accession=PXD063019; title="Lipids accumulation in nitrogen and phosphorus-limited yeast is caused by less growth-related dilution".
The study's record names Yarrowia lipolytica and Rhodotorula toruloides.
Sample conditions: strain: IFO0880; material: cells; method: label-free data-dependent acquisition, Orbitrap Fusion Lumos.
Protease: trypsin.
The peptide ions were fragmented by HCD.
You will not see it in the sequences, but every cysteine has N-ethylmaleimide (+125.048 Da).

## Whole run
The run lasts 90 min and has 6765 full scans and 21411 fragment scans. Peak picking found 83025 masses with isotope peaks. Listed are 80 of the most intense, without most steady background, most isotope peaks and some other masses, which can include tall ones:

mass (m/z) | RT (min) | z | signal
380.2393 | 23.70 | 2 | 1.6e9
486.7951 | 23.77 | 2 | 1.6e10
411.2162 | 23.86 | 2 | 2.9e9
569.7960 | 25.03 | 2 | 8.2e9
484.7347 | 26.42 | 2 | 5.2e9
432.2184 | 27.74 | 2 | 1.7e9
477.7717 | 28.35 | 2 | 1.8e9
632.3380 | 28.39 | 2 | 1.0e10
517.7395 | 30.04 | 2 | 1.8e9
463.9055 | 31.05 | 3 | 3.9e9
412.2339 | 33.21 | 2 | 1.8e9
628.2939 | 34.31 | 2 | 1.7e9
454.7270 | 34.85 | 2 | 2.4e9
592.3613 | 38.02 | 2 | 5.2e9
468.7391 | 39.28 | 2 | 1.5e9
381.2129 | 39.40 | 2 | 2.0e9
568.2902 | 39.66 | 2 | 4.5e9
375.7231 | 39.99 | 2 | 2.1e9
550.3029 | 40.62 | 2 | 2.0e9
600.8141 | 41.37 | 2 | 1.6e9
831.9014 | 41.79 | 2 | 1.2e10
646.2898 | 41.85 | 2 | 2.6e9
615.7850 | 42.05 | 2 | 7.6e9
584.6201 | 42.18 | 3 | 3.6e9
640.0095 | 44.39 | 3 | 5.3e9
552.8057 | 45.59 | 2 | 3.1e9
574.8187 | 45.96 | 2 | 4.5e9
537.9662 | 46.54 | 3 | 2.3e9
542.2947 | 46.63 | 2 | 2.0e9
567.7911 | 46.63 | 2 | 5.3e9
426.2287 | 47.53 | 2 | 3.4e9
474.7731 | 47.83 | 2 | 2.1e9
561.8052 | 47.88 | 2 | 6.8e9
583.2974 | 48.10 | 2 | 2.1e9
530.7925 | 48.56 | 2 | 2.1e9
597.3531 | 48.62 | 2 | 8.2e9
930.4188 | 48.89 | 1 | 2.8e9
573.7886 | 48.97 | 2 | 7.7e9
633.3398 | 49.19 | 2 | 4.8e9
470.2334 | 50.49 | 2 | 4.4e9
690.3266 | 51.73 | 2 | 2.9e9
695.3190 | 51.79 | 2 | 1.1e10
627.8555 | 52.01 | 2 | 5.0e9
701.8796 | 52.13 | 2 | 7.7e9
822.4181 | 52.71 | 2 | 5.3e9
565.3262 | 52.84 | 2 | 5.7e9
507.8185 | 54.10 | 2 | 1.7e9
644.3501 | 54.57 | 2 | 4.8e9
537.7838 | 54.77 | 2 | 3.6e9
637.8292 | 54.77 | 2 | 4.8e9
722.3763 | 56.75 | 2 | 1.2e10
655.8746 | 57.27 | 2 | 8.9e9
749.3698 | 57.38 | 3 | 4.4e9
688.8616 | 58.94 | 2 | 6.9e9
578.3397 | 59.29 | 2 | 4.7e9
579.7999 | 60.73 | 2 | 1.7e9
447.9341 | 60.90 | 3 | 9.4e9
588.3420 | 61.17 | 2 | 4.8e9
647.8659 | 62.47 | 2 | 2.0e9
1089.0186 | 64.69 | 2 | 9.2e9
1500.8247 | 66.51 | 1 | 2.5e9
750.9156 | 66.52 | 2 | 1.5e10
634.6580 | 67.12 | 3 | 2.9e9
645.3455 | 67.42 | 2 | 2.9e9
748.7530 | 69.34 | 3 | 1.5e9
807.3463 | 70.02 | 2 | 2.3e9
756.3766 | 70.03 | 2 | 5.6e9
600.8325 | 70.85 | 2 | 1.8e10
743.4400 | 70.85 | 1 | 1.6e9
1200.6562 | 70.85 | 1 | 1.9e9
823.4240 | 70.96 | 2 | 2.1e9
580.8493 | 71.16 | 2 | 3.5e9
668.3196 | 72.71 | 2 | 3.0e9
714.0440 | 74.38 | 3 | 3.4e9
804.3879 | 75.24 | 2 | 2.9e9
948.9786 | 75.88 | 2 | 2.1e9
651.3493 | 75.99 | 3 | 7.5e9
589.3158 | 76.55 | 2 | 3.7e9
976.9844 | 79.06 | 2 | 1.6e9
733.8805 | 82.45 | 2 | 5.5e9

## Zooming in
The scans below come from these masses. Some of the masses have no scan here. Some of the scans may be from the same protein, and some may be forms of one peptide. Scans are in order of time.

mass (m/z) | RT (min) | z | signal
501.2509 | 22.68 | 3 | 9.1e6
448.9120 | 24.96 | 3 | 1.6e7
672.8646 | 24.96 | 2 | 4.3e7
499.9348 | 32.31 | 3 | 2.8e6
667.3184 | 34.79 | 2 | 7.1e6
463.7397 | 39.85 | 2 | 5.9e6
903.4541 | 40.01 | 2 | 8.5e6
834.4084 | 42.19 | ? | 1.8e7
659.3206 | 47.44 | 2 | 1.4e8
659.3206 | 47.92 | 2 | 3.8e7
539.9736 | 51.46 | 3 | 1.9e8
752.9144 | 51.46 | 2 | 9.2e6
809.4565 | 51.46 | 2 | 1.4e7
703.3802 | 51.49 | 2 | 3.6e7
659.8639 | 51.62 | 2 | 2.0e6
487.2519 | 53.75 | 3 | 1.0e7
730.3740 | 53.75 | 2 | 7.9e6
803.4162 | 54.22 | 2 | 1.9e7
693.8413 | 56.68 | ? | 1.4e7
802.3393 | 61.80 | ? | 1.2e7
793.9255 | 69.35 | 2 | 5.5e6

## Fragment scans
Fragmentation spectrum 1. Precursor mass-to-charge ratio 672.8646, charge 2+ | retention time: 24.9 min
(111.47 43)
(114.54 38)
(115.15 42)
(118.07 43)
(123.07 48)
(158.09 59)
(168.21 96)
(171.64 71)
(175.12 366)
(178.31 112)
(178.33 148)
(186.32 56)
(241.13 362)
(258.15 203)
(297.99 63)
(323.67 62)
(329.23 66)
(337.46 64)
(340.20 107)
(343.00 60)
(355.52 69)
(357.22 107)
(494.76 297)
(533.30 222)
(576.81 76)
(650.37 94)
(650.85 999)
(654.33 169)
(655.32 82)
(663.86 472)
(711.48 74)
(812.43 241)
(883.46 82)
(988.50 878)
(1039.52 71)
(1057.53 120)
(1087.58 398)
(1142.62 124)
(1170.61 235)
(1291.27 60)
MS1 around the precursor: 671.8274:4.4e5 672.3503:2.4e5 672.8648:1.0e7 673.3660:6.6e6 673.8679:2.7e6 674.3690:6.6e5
Fragment ions: {"y(1)-NH3": 158.09, "y(1)": 175.12, "b(2)-NH3": 241.13, "b(2)": 258.15, "a(3)": 329.23, "b(3)-NH3": 340.20, "b(3)": 357.22, "y(9)++": 494.76, "y(5)": 533.30, "b(11)-H2O++": 576.81, "precursor-H2O++": 663.86, "b(7)": 812.43, "b(8)": 883.46, "y(9)": 988.50, "b(10)-H2O": 1039.52, "b(10)": 1057.53, "y(10)": 1087.58, "a(11)": 1142.62, "b(11)": 1170.61}
Proposed peptide: TRVPQTEASSLR - very strong, 99%
Source protein: Superkiller protein 3 (AAT19DRAFT_10385, A0A2T0A0J2)

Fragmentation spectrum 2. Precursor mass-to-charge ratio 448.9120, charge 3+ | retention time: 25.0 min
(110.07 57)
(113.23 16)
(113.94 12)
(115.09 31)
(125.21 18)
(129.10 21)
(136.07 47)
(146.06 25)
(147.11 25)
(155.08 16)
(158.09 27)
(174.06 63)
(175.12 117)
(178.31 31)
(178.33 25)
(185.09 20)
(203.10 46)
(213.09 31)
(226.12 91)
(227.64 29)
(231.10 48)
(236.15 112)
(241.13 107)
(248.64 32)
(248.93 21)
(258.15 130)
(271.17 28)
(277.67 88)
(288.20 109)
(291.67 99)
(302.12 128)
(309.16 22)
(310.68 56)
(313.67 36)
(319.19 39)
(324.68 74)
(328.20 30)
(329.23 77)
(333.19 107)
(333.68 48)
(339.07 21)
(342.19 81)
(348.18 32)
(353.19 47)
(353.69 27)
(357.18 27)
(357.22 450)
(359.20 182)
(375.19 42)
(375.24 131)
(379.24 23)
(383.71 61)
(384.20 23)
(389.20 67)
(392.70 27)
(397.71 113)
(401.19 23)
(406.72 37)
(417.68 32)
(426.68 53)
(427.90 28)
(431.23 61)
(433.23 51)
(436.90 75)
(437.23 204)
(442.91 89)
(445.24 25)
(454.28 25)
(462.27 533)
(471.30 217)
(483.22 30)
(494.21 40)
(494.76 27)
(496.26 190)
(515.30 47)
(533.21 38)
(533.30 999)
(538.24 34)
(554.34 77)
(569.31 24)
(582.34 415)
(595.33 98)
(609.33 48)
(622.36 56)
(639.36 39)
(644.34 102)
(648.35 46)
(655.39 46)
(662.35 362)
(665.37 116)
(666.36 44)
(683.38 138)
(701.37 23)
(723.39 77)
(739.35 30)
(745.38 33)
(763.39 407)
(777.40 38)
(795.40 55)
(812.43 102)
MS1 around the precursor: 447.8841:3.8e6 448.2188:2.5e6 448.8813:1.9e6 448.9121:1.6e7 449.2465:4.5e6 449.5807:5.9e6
Same neutral mass as scan 1, at another charge and at about the same time. The peaks in common include that scan's b(2), b(3), b(7), y(1), y(5) and y(9)++.
Fragment ions: {"y(1)-NH3": 158.09, "y(1)": 175.12, "int TE-CO": 203.10, "int TE-H2O": 213.09, "int PQ": 226.12, "b(4)++": 227.64, "int TE": 231.10, "b(2)-NH3": 241.13, "b(2)": 258.15, "y(2)-NH3": 271.17, "y(2)": 288.20, "b(5)++": 291.67, "a(3)": 329.23, "b(6)-H2O++": 333.19, "b(6)-NH3++": 333.68, "b(6)++": 342.19, "b(3)": 357.22, "y(3)": 375.24, "b(7)-H2O++": 397.71, "b(7)++": 406.72, "b(8)-H2O++": 433.23, "precursor-H2O+++": 442.91, "y(4)-NH3": 445.24, "b(4)": 454.28, "y(4)": 462.27, "y(9)++": 494.76, "y(5)-H2O": 515.30, "y(5)": 533.30, "a(5)": 554.34, "b(5)": 582.34, "y(6)-H2O": 644.34, "a(6)": 655.39, "y(6)": 662.35, "b(6)-H2O": 665.37, "b(6)-NH3": 666.36, "b(6)": 683.38, "y(7)-H2O": 745.38, "y(7)": 763.39, "b(7)-NH3": 795.40, "b(7)": 812.43}
Proposed peptide: TRVPQTEASSLR - very strong, 99%
Source protein: Superkiller protein 3 (AAT19DRAFT_10385, A0A2T0A0J2)

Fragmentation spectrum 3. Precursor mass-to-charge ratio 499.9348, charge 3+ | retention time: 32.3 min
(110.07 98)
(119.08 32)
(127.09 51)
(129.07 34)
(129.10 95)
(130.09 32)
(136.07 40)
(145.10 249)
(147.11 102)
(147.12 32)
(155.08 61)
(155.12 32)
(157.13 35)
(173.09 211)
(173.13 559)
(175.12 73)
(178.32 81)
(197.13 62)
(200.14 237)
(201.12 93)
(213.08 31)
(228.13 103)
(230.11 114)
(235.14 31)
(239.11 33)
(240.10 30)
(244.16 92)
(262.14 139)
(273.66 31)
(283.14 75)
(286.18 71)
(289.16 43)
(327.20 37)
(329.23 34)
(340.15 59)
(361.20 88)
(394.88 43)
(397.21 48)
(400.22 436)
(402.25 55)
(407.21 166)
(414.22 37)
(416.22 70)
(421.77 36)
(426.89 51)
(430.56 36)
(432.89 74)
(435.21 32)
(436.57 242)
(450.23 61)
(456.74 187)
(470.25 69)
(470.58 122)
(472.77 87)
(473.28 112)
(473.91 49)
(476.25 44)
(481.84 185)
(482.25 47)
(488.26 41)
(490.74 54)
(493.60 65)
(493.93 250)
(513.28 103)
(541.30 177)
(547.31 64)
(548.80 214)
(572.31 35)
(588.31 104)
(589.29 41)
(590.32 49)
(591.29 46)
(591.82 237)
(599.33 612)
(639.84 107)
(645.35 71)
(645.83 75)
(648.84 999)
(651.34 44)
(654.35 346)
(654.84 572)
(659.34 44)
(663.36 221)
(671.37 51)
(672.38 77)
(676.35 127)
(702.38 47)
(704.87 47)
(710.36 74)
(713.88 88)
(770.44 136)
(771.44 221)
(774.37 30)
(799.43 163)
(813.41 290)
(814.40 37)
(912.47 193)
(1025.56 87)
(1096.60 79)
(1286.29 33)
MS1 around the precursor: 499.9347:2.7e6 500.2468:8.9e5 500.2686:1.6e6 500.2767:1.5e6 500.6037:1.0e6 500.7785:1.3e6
Fragment ions: {"imm(H)": 110.07, "y(1)-H2O": 129.10, "y(1)-NH3": 130.09, "a(2)": 145.10, "y(1)": 147.11, "b(2)-H2O": 155.08, "b(2)": 173.09, "int TQ": 230.11, "y(2)": 262.14, "b(3)-H2O": 283.14, "int TAI": 286.18, "y(7)++": 407.21, "y(8)++": 456.74, "b(9)++": 476.25, "precursor-H2O+++": 493.93, "y(9)++": 513.28, "y(5)": 547.31, "y(10)++": 548.80, "y(11)-H2O++": 590.32, "y(11)++": 599.33, "y(12)-H2O++": 654.35, "y(12)-NH3++": 654.84, "y(12)++": 663.36, "y(6)": 676.35, "y(13)-H2O++": 704.87, "y(13)++": 713.88, "y(7)": 813.41, "y(8)": 912.47, "y(9)": 1025.56, "y(10)": 1096.60}
Proposed peptide: ATQTAIVHESVVDK - very strong, 99%
Source protein: Aldehyde dehydrogenase (FGENESH: predicted gene_3.181, A0A0K3C834)

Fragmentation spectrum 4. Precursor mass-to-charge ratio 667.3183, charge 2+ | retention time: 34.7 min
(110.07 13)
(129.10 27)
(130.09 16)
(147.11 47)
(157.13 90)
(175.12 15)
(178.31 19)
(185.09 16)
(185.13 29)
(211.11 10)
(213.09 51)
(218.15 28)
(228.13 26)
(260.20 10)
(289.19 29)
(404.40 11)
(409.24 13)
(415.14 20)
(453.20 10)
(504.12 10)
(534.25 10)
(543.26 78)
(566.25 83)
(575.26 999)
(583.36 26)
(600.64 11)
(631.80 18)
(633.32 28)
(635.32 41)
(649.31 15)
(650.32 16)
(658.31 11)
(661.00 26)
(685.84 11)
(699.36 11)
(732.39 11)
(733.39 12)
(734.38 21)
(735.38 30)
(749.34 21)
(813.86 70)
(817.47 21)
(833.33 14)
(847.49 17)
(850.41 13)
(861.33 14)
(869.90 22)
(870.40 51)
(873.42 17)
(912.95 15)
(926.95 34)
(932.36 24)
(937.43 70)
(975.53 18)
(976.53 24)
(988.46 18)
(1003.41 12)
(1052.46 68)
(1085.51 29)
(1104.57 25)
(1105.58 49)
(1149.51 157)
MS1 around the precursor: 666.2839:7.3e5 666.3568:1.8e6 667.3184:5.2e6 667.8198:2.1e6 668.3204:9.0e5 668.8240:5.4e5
Fragment ions: {"y(1)-H2O": 129.10, "y(1)-NH3": 130.09, "y(1)": 147.11, "a(2)": 157.13, "int PD-CO": 185.09, "b(2)": 185.13, "int PD": 213.09, "y(2)": 218.15, "y(3)": 289.19, "int PDSD": 415.14, "y(11)-CH4SO++": 543.26, "y(11)-H2O++": 566.25, "y(11)++": 575.26, "y(12)++": 631.80, "precursor-CH4SO++": 635.32, "precursor-H2O++": 658.31, "y(7)": 735.38, "y(8)": 850.41, "b(9)": 932.36, "y(9)": 937.43, "y(10)-CH4SO": 988.46, "y(10)": 1052.46, "y(11)-CH4SO": 1085.51, "y(11)": 1149.51}
Proposed peptide: ALPDSDM(+15.99)EGIAAK - very strong, 99%
Source protein: ATP-dependent 6-phosphofructokinase (RHTO0S_03e10418g, A0A061AT57)

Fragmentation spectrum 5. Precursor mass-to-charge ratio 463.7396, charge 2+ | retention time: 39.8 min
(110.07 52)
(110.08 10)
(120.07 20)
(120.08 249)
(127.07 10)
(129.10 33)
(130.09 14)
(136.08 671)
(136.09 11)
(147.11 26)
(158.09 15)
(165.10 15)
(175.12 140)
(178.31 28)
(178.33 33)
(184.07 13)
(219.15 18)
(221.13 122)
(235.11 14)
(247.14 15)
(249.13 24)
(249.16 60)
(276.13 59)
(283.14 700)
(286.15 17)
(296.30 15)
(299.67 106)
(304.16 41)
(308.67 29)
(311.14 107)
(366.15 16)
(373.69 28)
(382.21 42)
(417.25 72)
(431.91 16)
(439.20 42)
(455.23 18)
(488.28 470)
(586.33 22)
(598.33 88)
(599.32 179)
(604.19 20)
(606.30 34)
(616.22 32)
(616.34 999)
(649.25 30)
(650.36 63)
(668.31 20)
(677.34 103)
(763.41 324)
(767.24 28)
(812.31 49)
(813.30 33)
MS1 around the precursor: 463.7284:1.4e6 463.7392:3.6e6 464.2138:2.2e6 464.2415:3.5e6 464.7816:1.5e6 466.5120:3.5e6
Fragment ions: {"imm(F)": 120.08, "imm(Y)": 136.08, "y(1)-NH3": 158.09, "y(1)": 175.12, "int FQ": 276.13, "a(2)": 283.14, "y(2)-H2O": 286.15, "y(5)-H2O++": 299.67, "y(2)": 304.16, "y(5)++": 308.67, "b(2)": 311.14, "y(6)-NH3++": 373.69, "y(6)++": 382.21, "y(3)": 417.25, "b(3)": 439.20, "precursor-NH3++": 455.23, "y(4)": 488.28, "y(5)-H2O": 598.33, "y(5)-NH3": 599.32, "b(5)-NH3": 606.30, "y(5)": 616.34, "y(6)": 763.41}
Proposed peptide: YFQALER - very strong, 99%
Source protein: Fucosyltransferase (FGENESH: predicted gene_7.188, A0A0K3CH68)

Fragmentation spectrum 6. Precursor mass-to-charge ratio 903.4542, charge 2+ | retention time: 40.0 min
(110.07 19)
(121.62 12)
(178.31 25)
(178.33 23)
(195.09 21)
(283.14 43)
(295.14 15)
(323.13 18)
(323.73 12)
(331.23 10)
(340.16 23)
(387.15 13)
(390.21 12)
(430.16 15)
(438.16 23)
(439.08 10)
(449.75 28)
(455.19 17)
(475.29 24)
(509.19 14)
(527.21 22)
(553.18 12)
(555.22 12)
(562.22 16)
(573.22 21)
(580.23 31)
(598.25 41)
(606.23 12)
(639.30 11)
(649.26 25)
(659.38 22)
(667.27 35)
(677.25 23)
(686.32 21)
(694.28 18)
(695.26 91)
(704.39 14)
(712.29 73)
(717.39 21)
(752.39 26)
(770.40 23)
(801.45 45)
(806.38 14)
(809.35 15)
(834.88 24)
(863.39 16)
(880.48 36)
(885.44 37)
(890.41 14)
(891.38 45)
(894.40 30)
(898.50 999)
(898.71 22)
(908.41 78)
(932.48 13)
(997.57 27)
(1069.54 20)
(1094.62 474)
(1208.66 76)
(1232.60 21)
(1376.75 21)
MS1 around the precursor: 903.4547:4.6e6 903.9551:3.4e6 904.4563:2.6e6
Fragment ions: {"int PAN": 283.14, "int GPAN": 340.16, "b(5)": 430.16, "y(9)++": 449.75, "y(5)": 475.29, "b(6)-H2O": 509.19, "b(6)": 527.21, "b(7)-H2O": 580.23, "b(7)": 598.25, "b(8)-H2O": 694.28, "b(8)-NH3": 695.26, "y(7)": 704.39, "b(8)": 712.29, "y(15)++": 717.39, "y(8)": 801.45, "b(9)": 809.35, "y(9)-H2O": 880.48, "b(10)-H2O": 890.41, "b(10)-NH3": 891.38, "y(9)": 898.50, "b(10)": 908.41, "y(10)": 997.57, "y(11)": 1094.62, "y(12)": 1208.66, "y(14)": 1376.75}
Proposed peptide: AADDGPANPVPPTQGGTLK - very strong, 99%
Source protein: BY PROTMAP: gi|342319611|gb|EGU11558.1| Bromodomain-containing protein [Rhodotorula glutinis ATCC 204091] (FGENESH: predicted gene_6.93, A0A0K3CFN3)

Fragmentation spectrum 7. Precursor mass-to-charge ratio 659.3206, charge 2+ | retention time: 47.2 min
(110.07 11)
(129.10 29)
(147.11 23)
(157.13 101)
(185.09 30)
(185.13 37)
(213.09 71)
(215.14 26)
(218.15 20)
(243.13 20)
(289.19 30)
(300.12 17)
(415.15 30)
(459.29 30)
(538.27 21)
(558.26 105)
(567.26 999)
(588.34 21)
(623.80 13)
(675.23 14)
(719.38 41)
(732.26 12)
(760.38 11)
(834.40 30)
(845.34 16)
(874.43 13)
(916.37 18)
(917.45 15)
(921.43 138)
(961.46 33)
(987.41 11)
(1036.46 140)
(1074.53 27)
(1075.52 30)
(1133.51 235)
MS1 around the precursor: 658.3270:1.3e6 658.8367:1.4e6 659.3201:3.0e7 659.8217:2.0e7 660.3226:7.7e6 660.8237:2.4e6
Relative to scan 4, the neutral mass is about 16.00 Da lighter. The peaks in common include that scan's b(2), y(1), y(2) and y(3). Moved by the same mass: scan 4's b(9) to 916.37, y(7) to 719.38, y(8) to 834.40, y(9) to 921.43, y(10) to 1036.46.
Fragment ions: {"y(1)-H2O": 129.10, "y(1)": 147.11, "a(2)": 157.13, "int PD-CO": 185.09, "b(2)": 185.13, "int PD": 213.09, "y(2)": 218.15, "y(3)": 289.19, "int PDS": 300.12, "int PDSD": 415.15, "y(5)": 459.29, "y(11)-H2O++": 558.26, "y(11)++": 567.26, "y(6)": 588.34, "y(12)++": 623.80, "int PDSDME": 675.23, "y(7)": 719.38, "y(8)": 834.40, "b(9)": 916.37, "y(9)": 921.43, "y(10)": 1036.46, "y(11)": 1133.51}
Proposed peptide: ALPDSDMEGIAAK - very strong, 99%
Source protein: ATP-dependent 6-phosphofructokinase (RHTO0S_03e10418g, A0A061AT57)

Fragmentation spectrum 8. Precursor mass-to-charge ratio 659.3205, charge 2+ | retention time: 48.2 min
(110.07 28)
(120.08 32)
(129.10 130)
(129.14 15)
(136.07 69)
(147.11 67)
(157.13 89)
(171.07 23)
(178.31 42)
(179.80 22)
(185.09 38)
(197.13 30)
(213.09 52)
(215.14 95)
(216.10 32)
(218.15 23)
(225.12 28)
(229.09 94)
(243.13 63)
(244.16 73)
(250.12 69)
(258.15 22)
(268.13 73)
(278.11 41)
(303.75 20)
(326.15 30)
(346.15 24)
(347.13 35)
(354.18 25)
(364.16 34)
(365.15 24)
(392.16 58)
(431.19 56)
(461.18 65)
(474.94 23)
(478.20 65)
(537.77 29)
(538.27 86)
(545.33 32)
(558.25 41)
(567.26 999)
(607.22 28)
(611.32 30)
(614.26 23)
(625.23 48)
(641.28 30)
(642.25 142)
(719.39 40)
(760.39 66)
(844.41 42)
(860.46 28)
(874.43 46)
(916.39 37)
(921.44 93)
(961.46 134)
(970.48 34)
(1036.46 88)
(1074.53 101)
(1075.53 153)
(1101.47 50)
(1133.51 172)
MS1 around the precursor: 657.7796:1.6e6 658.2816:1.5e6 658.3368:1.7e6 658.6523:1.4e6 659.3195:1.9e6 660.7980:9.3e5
Same precursor as scan 7. Shared peaks include scan 7's b(9), y(1), y(2), y(7), y(9), y(10), y(11) and y(11)++.
Fragment ions: {"y(1)-H2O": 129.10, "y(1)": 147.11, "a(2)": 157.13, "y(2)": 218.15, "int MEGI": 431.19, "y(11)-H2O++": 558.25, "y(11)++": 567.26, "y(7)": 719.39, "b(9)": 916.39, "y(9)": 921.44, "y(10)": 1036.46, "y(11)": 1133.51}
Proposed peptide: ALPDSDMEGIAAK - very strong, 99%
Source protein: ATP-dependent 6-phosphofructokinase (RHTO0S_03e10418g, A0A061AT57)

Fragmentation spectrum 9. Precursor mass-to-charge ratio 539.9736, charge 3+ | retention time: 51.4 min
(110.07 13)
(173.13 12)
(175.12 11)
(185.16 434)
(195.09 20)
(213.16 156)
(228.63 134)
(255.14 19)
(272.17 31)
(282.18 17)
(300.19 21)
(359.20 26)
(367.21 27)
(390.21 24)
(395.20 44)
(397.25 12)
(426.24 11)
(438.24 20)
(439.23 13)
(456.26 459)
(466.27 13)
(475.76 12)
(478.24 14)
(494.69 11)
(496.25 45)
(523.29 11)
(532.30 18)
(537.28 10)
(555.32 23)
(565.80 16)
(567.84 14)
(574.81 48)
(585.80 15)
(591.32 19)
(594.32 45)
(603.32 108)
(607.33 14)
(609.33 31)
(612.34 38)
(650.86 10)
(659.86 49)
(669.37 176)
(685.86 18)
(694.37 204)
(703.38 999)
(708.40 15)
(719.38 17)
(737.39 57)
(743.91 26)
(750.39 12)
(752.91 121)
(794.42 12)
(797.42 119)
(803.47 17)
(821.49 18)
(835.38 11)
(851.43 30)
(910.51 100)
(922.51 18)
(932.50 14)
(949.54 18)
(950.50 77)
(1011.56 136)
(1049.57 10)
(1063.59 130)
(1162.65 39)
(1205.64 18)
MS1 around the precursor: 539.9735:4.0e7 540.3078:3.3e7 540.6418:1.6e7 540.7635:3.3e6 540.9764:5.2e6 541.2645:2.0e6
Fragment ions: {"imm(H)": 110.07, "y(1)": 175.12, "a(2)": 185.16, "int GH": 195.09, "b(2)": 213.16, "y(4)++": 228.63, "y(2)-NH3": 255.14, "y(2)": 272.17, "b(3)-H2O": 282.18, "b(3)": 300.19, "y(3)": 359.20, "y(8)-H2O++": 390.21, "int SLGH": 395.20, "y(4)-H2O": 438.24, "y(4)-NH3": 439.23, "y(4)": 456.26, "b(9)-H2O++": 466.27, "b(11)-H2O++": 523.29, "b(11)++": 532.30, "y(5)": 555.32, "y(11)-H2O++": 565.80, "y(11)++": 574.81, "y(12)-H2O++": 594.32, "y(12)++": 603.32, "y(6)": 612.34, "y(13)-H2O++": 650.86, "y(13)++": 659.86, "y(7)": 669.37, "y(14)-H2O++": 694.37, "y(14)++": 703.38, "b(7)": 708.40, "y(15)-H2O++": 743.91, "y(15)++": 752.91, "y(8)": 797.42, "b(8)-H2O": 803.47, "b(8)": 821.49, "y(9)": 910.51, "b(9)": 949.54, "y(10)": 1011.56, "b(11)": 1063.59, "b(12)": 1162.65, "y(12)": 1205.64}
Proposed peptide: LVSLGHTLQGGVPSPR - very strong, 99%
Source protein: ATP-dependent 6-phosphofructokinase (RHTO0S_03e10418g, A0A061AT57)

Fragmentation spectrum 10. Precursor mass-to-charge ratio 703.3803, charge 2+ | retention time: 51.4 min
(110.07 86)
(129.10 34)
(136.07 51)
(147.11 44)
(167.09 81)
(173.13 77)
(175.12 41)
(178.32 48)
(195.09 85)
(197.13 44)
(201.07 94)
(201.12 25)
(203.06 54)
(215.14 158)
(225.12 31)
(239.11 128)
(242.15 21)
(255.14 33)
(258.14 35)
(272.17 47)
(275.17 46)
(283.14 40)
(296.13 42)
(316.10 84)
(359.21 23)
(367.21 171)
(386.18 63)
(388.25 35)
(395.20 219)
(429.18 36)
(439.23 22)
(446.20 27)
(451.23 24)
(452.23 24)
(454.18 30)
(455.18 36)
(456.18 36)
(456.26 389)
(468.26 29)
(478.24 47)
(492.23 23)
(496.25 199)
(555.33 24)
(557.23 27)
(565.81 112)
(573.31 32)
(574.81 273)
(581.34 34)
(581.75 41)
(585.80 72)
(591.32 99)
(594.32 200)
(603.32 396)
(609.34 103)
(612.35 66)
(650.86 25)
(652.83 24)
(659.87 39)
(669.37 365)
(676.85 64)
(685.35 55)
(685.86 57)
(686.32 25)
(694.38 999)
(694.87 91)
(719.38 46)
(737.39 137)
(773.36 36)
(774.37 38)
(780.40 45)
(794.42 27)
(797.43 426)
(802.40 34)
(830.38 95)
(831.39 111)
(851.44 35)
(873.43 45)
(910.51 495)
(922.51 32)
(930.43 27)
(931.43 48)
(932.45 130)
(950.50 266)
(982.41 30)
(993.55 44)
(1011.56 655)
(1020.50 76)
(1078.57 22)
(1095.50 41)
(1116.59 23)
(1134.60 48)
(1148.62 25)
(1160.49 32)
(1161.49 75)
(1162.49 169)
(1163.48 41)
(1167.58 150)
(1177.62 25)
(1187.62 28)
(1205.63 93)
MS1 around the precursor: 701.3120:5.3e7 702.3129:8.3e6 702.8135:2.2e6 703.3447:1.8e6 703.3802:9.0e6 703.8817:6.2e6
Compared with scan 9, the neutral mass is about 212.15 Da lighter. Recurring here: scan 9's y(7), y(8), y(9), y(10), y(11)++, y(12), y(12)++ and y(13)++. Shifted by that mass: scan 9's b(7) to 496.25 (b(5) here), b(8) to 609.34 (b(6) here), b(9) to 737.39 (b(7) here), b(11) to 851.44 (b(9) here), b(12) to 950.50 (b(10) here).
Fragment ions: {"imm(H)": 110.07, "int GH-CO": 167.09, "a(2)": 173.13, "y(1)": 175.12, "int GH": 195.09, "int VP": 197.13, "b(2)": 201.12, "int TL": 215.14, "int HT": 239.11, "int LQ": 242.15, "y(2)-NH3": 255.14, "b(3)": 258.14, "y(2)": 272.17, "int GHT": 296.13, "y(3)": 359.21, "a(4)": 367.21, "b(4)": 395.20, "y(4)-NH3": 439.23, "y(4)": 456.26, "a(5)": 468.26, "b(5)-H2O": 478.24, "b(5)": 496.25, "y(5)": 555.33, "y(11)-H2O++": 565.81, "y(11)++": 574.81, "a(6)": 581.34, "b(6)-H2O": 591.32, "y(12)-H2O++": 594.32, "y(12)++": 603.32, "b(6)": 609.34, "y(6)": 612.35, "y(13)-H2O++": 650.86, "y(13)++": 659.87, "y(7)": 669.37, "precursor-H2O++": 694.38, "precursor-NH3++": 694.87, "b(7)-H2O": 719.38, "b(7)": 737.39, "y(8)-NH3": 780.40, "b(8)": 794.42, "y(8)": 797.43, "b(9)": 851.44, "y(9)": 910.51, "a(10)": 922.51, "b(10)": 950.50, "y(10)-H2O": 993.55, "y(10)": 1011.56, "b(12)-H2O": 1116.59, "b(12)": 1134.60, "y(11)": 1148.62, "y(12)-H2O": 1187.62, "y(12)": 1205.63}
Proposed peptide: SLGHTLQGGVPSPR - very strong, 99%
Source protein: ATP-dependent 6-phosphofructokinase (RHTO0S_03e10418g, A0A061AT57)

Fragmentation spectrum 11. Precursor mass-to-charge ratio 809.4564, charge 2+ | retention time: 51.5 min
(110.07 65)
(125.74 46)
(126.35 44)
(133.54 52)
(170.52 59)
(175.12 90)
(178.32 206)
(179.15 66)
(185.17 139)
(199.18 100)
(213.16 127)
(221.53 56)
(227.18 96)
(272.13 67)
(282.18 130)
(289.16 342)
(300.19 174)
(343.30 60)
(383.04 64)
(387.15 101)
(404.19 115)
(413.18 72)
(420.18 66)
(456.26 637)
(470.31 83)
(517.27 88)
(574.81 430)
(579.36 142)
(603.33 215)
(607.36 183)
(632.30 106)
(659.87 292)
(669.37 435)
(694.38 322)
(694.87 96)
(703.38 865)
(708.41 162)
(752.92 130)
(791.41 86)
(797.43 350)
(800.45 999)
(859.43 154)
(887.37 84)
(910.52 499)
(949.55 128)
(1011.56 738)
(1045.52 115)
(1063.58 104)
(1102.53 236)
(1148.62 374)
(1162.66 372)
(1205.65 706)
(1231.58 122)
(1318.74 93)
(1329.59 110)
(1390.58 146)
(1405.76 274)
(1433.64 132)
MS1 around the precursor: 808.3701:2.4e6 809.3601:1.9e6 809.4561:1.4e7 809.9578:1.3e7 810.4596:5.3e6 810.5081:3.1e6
The same neutral mass as scan 9, in a different charge state and at about the same time. Recurring here: scan 9's y(9), y(10), y(11)++, y(12), y(12)++, y(13)++, y(14)++ and y(15)++.
Fragment ions: {"imm(H)": 110.07, "y(1)": 175.12, "a(2)": 185.17, "b(2)": 213.16, "b(3)-H2O": 282.18, "b(3)": 300.19, "y(4)": 456.26, "y(11)++": 574.81, "a(6)": 579.36, "y(12)++": 603.33, "b(6)": 607.36, "y(13)++": 659.87, "y(7)": 669.37, "y(14)-H2O++": 694.38, "y(14)-NH3++": 694.87, "y(14)++": 703.38, "b(7)": 708.41, "y(15)++": 752.92, "y(8)": 797.43, "precursor-H2O++": 800.45, "y(9)": 910.52, "b(9)": 949.55, "y(10)": 1011.56, "y(11)": 1148.62, "b(12)": 1162.66, "y(12)": 1205.65, "y(13)": 1318.74, "y(14)": 1405.76}
Proposed peptide: LVSLGHTLQGGVPSPR - very strong, 99%
Source protein: ATP-dependent 6-phosphofructokinase (RHTO0S_03e10418g, A0A061AT57)

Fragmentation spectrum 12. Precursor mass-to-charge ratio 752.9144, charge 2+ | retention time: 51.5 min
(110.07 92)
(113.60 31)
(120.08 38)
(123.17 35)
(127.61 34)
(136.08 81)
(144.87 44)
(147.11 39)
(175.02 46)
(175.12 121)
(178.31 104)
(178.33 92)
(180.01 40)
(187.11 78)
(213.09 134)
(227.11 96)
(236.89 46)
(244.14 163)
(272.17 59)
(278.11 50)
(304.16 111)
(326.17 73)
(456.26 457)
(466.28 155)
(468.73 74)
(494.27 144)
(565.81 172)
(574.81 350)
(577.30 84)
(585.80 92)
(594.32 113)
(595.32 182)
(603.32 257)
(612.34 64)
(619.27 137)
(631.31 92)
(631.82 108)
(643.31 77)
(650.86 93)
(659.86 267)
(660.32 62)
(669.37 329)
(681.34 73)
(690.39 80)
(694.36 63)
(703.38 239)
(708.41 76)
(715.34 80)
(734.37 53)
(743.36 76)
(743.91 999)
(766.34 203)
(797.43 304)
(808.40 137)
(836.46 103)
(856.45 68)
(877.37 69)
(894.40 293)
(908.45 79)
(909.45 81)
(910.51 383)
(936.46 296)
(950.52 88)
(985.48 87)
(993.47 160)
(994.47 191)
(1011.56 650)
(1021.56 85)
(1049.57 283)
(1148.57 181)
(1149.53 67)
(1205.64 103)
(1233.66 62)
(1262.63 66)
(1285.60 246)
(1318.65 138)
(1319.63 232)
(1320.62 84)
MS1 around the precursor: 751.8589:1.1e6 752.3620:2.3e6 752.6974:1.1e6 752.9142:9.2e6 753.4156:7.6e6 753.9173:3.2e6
Against scan 10, this peptide measures about 99.07 Da heavier. Recurring here: scan 10's y(7), y(8), y(9), y(10), y(11)++, y(12), y(12)++ and y(13)++. Shifted by that mass: that scan's b(4) to 494.27 (b(5) here), b(5) to 595.32 (b(6) here), b(6) to 708.41 (b(7) here), b(7) to 836.46 (b(8) here), b(10) to 1049.57 (b(11) here).
Fragment ions: {"imm(H)": 110.07, "y(1)": 175.12, "b(2)": 187.11, "y(2)": 272.17, "y(4)": 456.26, "a(5)": 466.28, "b(5)": 494.27, "y(11)-H2O++": 565.81, "y(11)++": 574.81, "b(6)-H2O": 577.30, "y(12)-H2O++": 594.32, "b(6)": 595.32, "y(12)++": 603.32, "y(6)": 612.34, "y(13)-H2O++": 650.86, "y(13)++": 659.86, "y(7)": 669.37, "b(7)-H2O": 690.39, "y(14)++": 703.38, "b(7)": 708.41, "precursor-H2O++": 743.91, "y(8)": 797.43, "b(8)": 836.46, "y(9)": 910.51, "y(10)": 1011.56, "b(11)": 1049.57, "y(12)": 1205.64, "b(13)": 1233.66}
Proposed peptide: VSLGHTLQGGVPSPR - very strong, 99%
Source protein: ATP-dependent 6-phosphofructokinase (RHTO0S_03e10418g, A0A061AT57)

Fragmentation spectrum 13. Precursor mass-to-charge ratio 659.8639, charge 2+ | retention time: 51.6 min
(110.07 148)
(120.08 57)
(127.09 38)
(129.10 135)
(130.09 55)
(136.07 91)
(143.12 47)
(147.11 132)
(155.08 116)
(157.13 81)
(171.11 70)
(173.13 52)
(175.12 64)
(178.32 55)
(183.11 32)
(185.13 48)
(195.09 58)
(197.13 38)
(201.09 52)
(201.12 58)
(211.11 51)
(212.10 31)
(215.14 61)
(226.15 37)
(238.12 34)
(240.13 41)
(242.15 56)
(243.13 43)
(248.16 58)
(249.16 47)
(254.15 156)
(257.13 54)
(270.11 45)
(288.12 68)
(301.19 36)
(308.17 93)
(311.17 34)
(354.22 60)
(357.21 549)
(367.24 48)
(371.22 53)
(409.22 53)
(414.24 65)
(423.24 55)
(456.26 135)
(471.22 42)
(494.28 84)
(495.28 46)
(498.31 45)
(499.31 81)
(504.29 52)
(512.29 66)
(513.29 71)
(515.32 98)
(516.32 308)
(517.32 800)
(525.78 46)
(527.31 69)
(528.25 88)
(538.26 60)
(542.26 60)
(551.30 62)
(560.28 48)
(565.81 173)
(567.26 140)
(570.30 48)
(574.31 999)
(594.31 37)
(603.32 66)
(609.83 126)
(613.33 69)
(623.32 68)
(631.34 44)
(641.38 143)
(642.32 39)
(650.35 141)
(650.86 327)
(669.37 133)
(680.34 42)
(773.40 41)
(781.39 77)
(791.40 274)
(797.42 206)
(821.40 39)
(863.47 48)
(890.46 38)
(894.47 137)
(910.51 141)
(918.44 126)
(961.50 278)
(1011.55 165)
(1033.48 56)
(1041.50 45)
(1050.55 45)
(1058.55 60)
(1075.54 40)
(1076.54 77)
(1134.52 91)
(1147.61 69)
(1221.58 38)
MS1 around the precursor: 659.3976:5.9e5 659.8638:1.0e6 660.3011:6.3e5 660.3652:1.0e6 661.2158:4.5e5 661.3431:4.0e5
Against scan 10, this peptide measures about 87.03 Da lighter. The peaks in common include that scan's y(1), y(4), y(7), y(8), y(9), y(10) and y(12)++. Shifted by that mass: that scan's b(3) to 171.11 (b(2) here), b(4) to 308.17 (b(3) here), b(5) to 409.22 (b(4) here), b(7) to 650.35 (b(6) here), b(10) to 863.47 (b(9) here).
Fragment ions: {"imm(H)": 110.07, "a(2)": 143.12, "b(2)": 171.11, "y(1)": 175.12, "int GVP": 254.15, "b(3)": 308.17, "int GGVP": 311.17, "b(4)": 409.22, "y(4)": 456.26, "b(5)-H2O": 504.29, "y(11)-H2O++": 565.81, "y(12)-H2O++": 594.31, "y(12)++": 603.32, "b(6)": 650.35, "precursor-H2O++": 650.86, "y(7)": 669.37, "y(8)": 797.42, "b(9)": 863.47, "y(9)": 910.51, "y(10)": 1011.55}
Proposed peptide: LGHTLQGGVPSPR - very strong, 99%
Source protein: ATP-dependent 6-phosphofructokinase (RHTO0S_03e10418g, A0A061AT57)

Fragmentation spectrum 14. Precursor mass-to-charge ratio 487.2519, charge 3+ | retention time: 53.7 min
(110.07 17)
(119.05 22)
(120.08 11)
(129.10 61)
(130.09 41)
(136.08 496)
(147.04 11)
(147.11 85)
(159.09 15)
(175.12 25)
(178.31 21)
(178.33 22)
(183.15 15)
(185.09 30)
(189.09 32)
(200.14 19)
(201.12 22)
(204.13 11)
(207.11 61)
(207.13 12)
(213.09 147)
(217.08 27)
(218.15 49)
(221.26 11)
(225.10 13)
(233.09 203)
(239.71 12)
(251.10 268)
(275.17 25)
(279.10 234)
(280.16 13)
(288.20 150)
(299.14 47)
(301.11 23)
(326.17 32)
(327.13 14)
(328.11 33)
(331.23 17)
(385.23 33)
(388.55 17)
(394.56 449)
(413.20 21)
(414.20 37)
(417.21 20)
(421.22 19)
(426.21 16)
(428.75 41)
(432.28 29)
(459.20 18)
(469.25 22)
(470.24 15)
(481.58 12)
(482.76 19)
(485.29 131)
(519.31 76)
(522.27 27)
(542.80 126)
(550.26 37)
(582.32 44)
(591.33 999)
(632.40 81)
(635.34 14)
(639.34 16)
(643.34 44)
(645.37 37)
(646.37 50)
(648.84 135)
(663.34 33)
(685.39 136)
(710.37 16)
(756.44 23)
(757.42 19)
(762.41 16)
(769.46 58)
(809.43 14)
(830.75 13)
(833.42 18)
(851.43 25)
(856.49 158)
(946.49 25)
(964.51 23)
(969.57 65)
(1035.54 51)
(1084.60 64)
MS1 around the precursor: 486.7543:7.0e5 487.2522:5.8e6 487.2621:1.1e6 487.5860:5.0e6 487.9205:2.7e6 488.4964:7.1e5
Fragment ions: {"imm(H)": 110.07, "y(1)-H2O": 129.10, "y(1)-NH3": 130.09, "imm(Y)": 136.08, "y(1)": 147.11, "int DP-CO": 185.09, "int ST": 189.09, "y(2)-H2O": 200.14, "y(2)-NH3": 201.12, "int DP": 213.09, "y(2)": 218.15, "int SH": 225.10, "a(2)": 251.10, "b(2)": 279.10, "int PDI": 326.17, "int DPD": 328.11, "y(3)": 331.23, "y(7)++": 385.23, "y(11)+++": 394.56, "int PDIS": 413.20, "y(8)++": 428.75, "y(4)": 432.28, "precursor-NH3+++": 481.58, "y(9)++": 485.29, "y(5)": 519.31, "y(10)++": 542.80, "int PDISH": 550.26, "y(11)-H2O++": 582.32, "y(11)++": 591.33, "y(6)": 632.40, "y(12)++": 648.84, "int PDISHL": 663.34, "y(7)": 769.46, "y(8)": 856.49, "y(9)": 969.57, "y(10)": 1084.60}
Proposed peptide: YDPDISHLSTLAK - very strong, 99%
Source protein: Superkiller protein 3 (AAT19DRAFT_10385, A0A2T0A0J2)

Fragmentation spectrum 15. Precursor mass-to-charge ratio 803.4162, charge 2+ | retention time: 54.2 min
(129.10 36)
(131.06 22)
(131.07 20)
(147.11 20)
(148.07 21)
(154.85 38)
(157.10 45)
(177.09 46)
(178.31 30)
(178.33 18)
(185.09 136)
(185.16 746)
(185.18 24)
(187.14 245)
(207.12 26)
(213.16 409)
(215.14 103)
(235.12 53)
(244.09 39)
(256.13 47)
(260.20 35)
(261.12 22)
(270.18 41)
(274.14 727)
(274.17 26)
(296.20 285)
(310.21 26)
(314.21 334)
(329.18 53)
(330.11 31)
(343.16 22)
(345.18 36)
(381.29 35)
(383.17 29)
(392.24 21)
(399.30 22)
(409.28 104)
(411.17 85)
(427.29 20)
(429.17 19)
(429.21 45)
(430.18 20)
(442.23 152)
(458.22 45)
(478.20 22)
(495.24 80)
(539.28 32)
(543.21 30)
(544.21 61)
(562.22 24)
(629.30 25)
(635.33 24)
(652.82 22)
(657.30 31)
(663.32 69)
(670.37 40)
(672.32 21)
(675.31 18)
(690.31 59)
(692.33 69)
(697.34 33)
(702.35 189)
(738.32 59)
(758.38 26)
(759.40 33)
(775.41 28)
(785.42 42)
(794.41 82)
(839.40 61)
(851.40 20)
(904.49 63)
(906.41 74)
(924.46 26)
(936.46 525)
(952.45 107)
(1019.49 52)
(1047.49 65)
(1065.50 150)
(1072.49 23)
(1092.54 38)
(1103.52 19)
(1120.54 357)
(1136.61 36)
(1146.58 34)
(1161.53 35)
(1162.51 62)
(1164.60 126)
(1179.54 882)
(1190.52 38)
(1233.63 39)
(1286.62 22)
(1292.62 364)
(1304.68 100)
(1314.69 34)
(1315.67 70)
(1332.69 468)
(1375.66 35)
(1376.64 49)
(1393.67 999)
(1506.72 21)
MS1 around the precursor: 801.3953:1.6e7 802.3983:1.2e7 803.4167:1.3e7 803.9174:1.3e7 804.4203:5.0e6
Fragment ions: {"int PS-CO": 157.10, "y(2)": 177.09, "int PS": 185.09, "a(2)": 185.16, "int IT-CO": 187.14, "int PH-CO": 207.12, "b(2)": 213.16, "int IT": 215.14, "int PH": 235.12, "int NE": 244.09, "y(3)-H2O": 256.13, "int PY": 261.12, "y(3)": 274.14, "b(3)-H2O": 296.20, "b(3)": 314.21, "int TIN": 329.18, "y(4)": 345.18, "a(4)": 399.30, "b(4)-H2O": 409.28, "b(4)": 427.29, "int PYPA": 429.21, "y(5)": 442.23, "int TINE": 458.22, "int NEPH": 478.20, "int PHPY": 495.24, "int PHPYPA": 663.32, "b(6)": 670.37, "y(13)++": 697.34, "y(7)": 702.35, "precursor-H2O++": 794.41, "y(8)": 839.40, "b(8)": 904.49, "y(9)": 936.46, "y(10)-H2O": 1047.49, "y(10)": 1065.50, "a(10)": 1136.61, "b(10)-H2O": 1146.58, "y(11)-H2O": 1161.53, "y(11)-NH3": 1162.51, "b(10)": 1164.60, "y(11)": 1179.54, "y(12)": 1292.62, "b(12)-H2O": 1314.69, "b(12)-NH3": 1315.67, "b(12)": 1332.69, "y(13)-H2O": 1375.66, "y(13)-NH3": 1376.64, "y(13)": 1393.67}
Proposed peptide: VITINEPHPYPAPSA - very strong, 99%
Source protein: Aldehyde dehydrogenase (FGENESH: predicted gene_3.181, A0A0K3C834)

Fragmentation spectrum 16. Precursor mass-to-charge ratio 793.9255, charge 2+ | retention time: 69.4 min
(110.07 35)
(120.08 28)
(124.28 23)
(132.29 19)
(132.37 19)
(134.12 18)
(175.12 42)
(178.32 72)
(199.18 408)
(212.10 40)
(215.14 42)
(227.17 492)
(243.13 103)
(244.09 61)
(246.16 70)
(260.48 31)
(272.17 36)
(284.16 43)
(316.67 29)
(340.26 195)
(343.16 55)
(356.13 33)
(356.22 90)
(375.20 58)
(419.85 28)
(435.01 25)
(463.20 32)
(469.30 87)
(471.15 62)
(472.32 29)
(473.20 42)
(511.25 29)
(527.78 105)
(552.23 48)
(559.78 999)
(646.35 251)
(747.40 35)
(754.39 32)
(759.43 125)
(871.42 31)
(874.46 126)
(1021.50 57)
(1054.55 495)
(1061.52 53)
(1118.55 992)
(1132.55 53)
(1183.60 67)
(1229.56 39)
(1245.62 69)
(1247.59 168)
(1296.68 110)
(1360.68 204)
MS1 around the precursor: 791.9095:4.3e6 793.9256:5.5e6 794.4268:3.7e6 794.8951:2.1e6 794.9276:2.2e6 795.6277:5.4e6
Fragment ions: {"y(1)": 175.12, "a(2)": 199.18, "int TI": 215.14, "b(2)": 227.17, "int LE": 243.13, "y(2)": 246.16, "b(3)": 340.26, "int ILE": 356.22, "y(3)": 375.20, "b(4)": 469.30, "int PM(+15.99)DL": 473.20, "y(9)++": 511.25, "y(10)-CH4SO++": 527.78, "y(10)++": 559.78, "y(6)": 646.35, "y(7)": 759.43, "y(8)": 874.46, "y(9)": 1021.50, "y(10)-CH4SO": 1054.55, "y(10)": 1118.55, "y(11)-CH4SO": 1183.60, "y(11)": 1247.59, "y(12)-CH4SO": 1296.68, "y(12)": 1360.68}
Proposed peptide: IILEPM(+15.99)DLGTIEAR - very strong, 99%
Source protein: BY PROTMAP: gi|342319611|gb|EGU11558.1| Bromodomain-containing protein [Rhodotorula glutinis ATCC 204091] (FGENESH: predicted gene_6.93, A0A0K3CFN3)
Probably co-isolated: NEVLAALESEDLER, charge 2, m/z 794.40; its peaks: b(2) 244.09, b(3) 343.16, y(9) 1061.52, y(10) 1132.55, y(11) 1245.62

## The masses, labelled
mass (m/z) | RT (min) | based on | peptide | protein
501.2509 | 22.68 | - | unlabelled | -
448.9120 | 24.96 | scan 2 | TRVPQTEASSLR | Superkiller protein 3 (A0A2T0A0J2)
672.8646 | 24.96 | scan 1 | TRVPQTEASSLR | Superkiller protein 3 (A0A2T0A0J2)
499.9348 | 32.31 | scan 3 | ATQTAIVHESVVDK | Aldehyde dehydrogenase (A0A0K3C834)
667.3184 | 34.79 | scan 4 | ALPDSDM(+15.99)EGIAAK | ATP-dependent 6-phosphofructokinase (A0A061AT57)
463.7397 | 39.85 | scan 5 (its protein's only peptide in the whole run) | YFQALER | Fucosyltransferase (A0A0K3CH68) (rests on one peptide)
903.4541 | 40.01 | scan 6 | AADDGPANPVPPTQGGTLK | BY PROTMAP: gi|342319611|gb|EGU11558.1| Bromodomain-containing protein [Rhodotorula glutinis ATCC 204091] (A0A0K3CFN3)
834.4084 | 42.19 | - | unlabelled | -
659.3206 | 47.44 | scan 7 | ALPDSDMEGIAAK | ATP-dependent 6-phosphofructokinase (A0A061AT57)
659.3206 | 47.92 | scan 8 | ALPDSDMEGIAAK | ATP-dependent 6-phosphofructokinase (A0A061AT57)
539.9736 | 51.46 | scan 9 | LVSLGHTLQGGVPSPR | ATP-dependent 6-phosphofructokinase (A0A061AT57)
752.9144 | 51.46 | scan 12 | VSLGHTLQGGVPSPR | ATP-dependent 6-phosphofructokinase (A0A061AT57)
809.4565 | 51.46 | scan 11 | LVSLGHTLQGGVPSPR | ATP-dependent 6-phosphofructokinase (A0A061AT57)
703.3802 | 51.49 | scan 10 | SLGHTLQGGVPSPR | ATP-dependent 6-phosphofructokinase (A0A061AT57)
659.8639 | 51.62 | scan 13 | LGHTLQGGVPSPR | ATP-dependent 6-phosphofructokinase (A0A061AT57)
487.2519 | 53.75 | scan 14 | YDPDISHLSTLAK | Superkiller protein 3 (A0A2T0A0J2)
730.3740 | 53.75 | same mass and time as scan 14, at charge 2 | YDPDISHLSTLAK | Superkiller protein 3 (A0A2T0A0J2)
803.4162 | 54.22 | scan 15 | VITINEPHPYPAPSA | Aldehyde dehydrogenase (A0A0K3C834)
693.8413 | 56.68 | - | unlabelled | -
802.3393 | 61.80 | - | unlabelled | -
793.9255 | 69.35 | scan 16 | IILEPM(+15.99)DLGTIEAR | BY PROTMAP: gi|342319611|gb|EGU11558.1| Bromodomain-containing protein [Rhodotorula glutinis ATCC 204091] (A0A0K3CFN3)

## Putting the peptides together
- Scans 1, 2 and 14: 2 peptides of Superkiller protein 3 (AAT19DRAFT_10385, A0A2T0A0J2). These scans cover residues 1428-1440 and 1499-1510 of its 1571 residues.
- Scans 3 and 15: 2 peptides of Aldehyde dehydrogenase (FGENESH: predicted gene_3.181, A0A0K3C834). These scans cover residues 300-313 and 483-497 of its 497 residues.
- Scans 4, 7, 8, 9, 10, 11, 12 and 13: 5 peptides of ATP-dependent 6-phosphofructokinase (RHTO0S_03e10418g, A0A061AT57). These scans cover residues 569-581 and 757-772 of its 871 residues.
- Scans 6 and 16: 2 peptides of BY PROTMAP: gi|342319611|gb|EGU11558.1| Bromodomain-containing protein [Rhodotorula glutinis ATCC 204091] (FGENESH: predicted gene_6.93, A0A0K3CFN3). These scans cover residues 211-229 and 465-478 of its 1090 residues.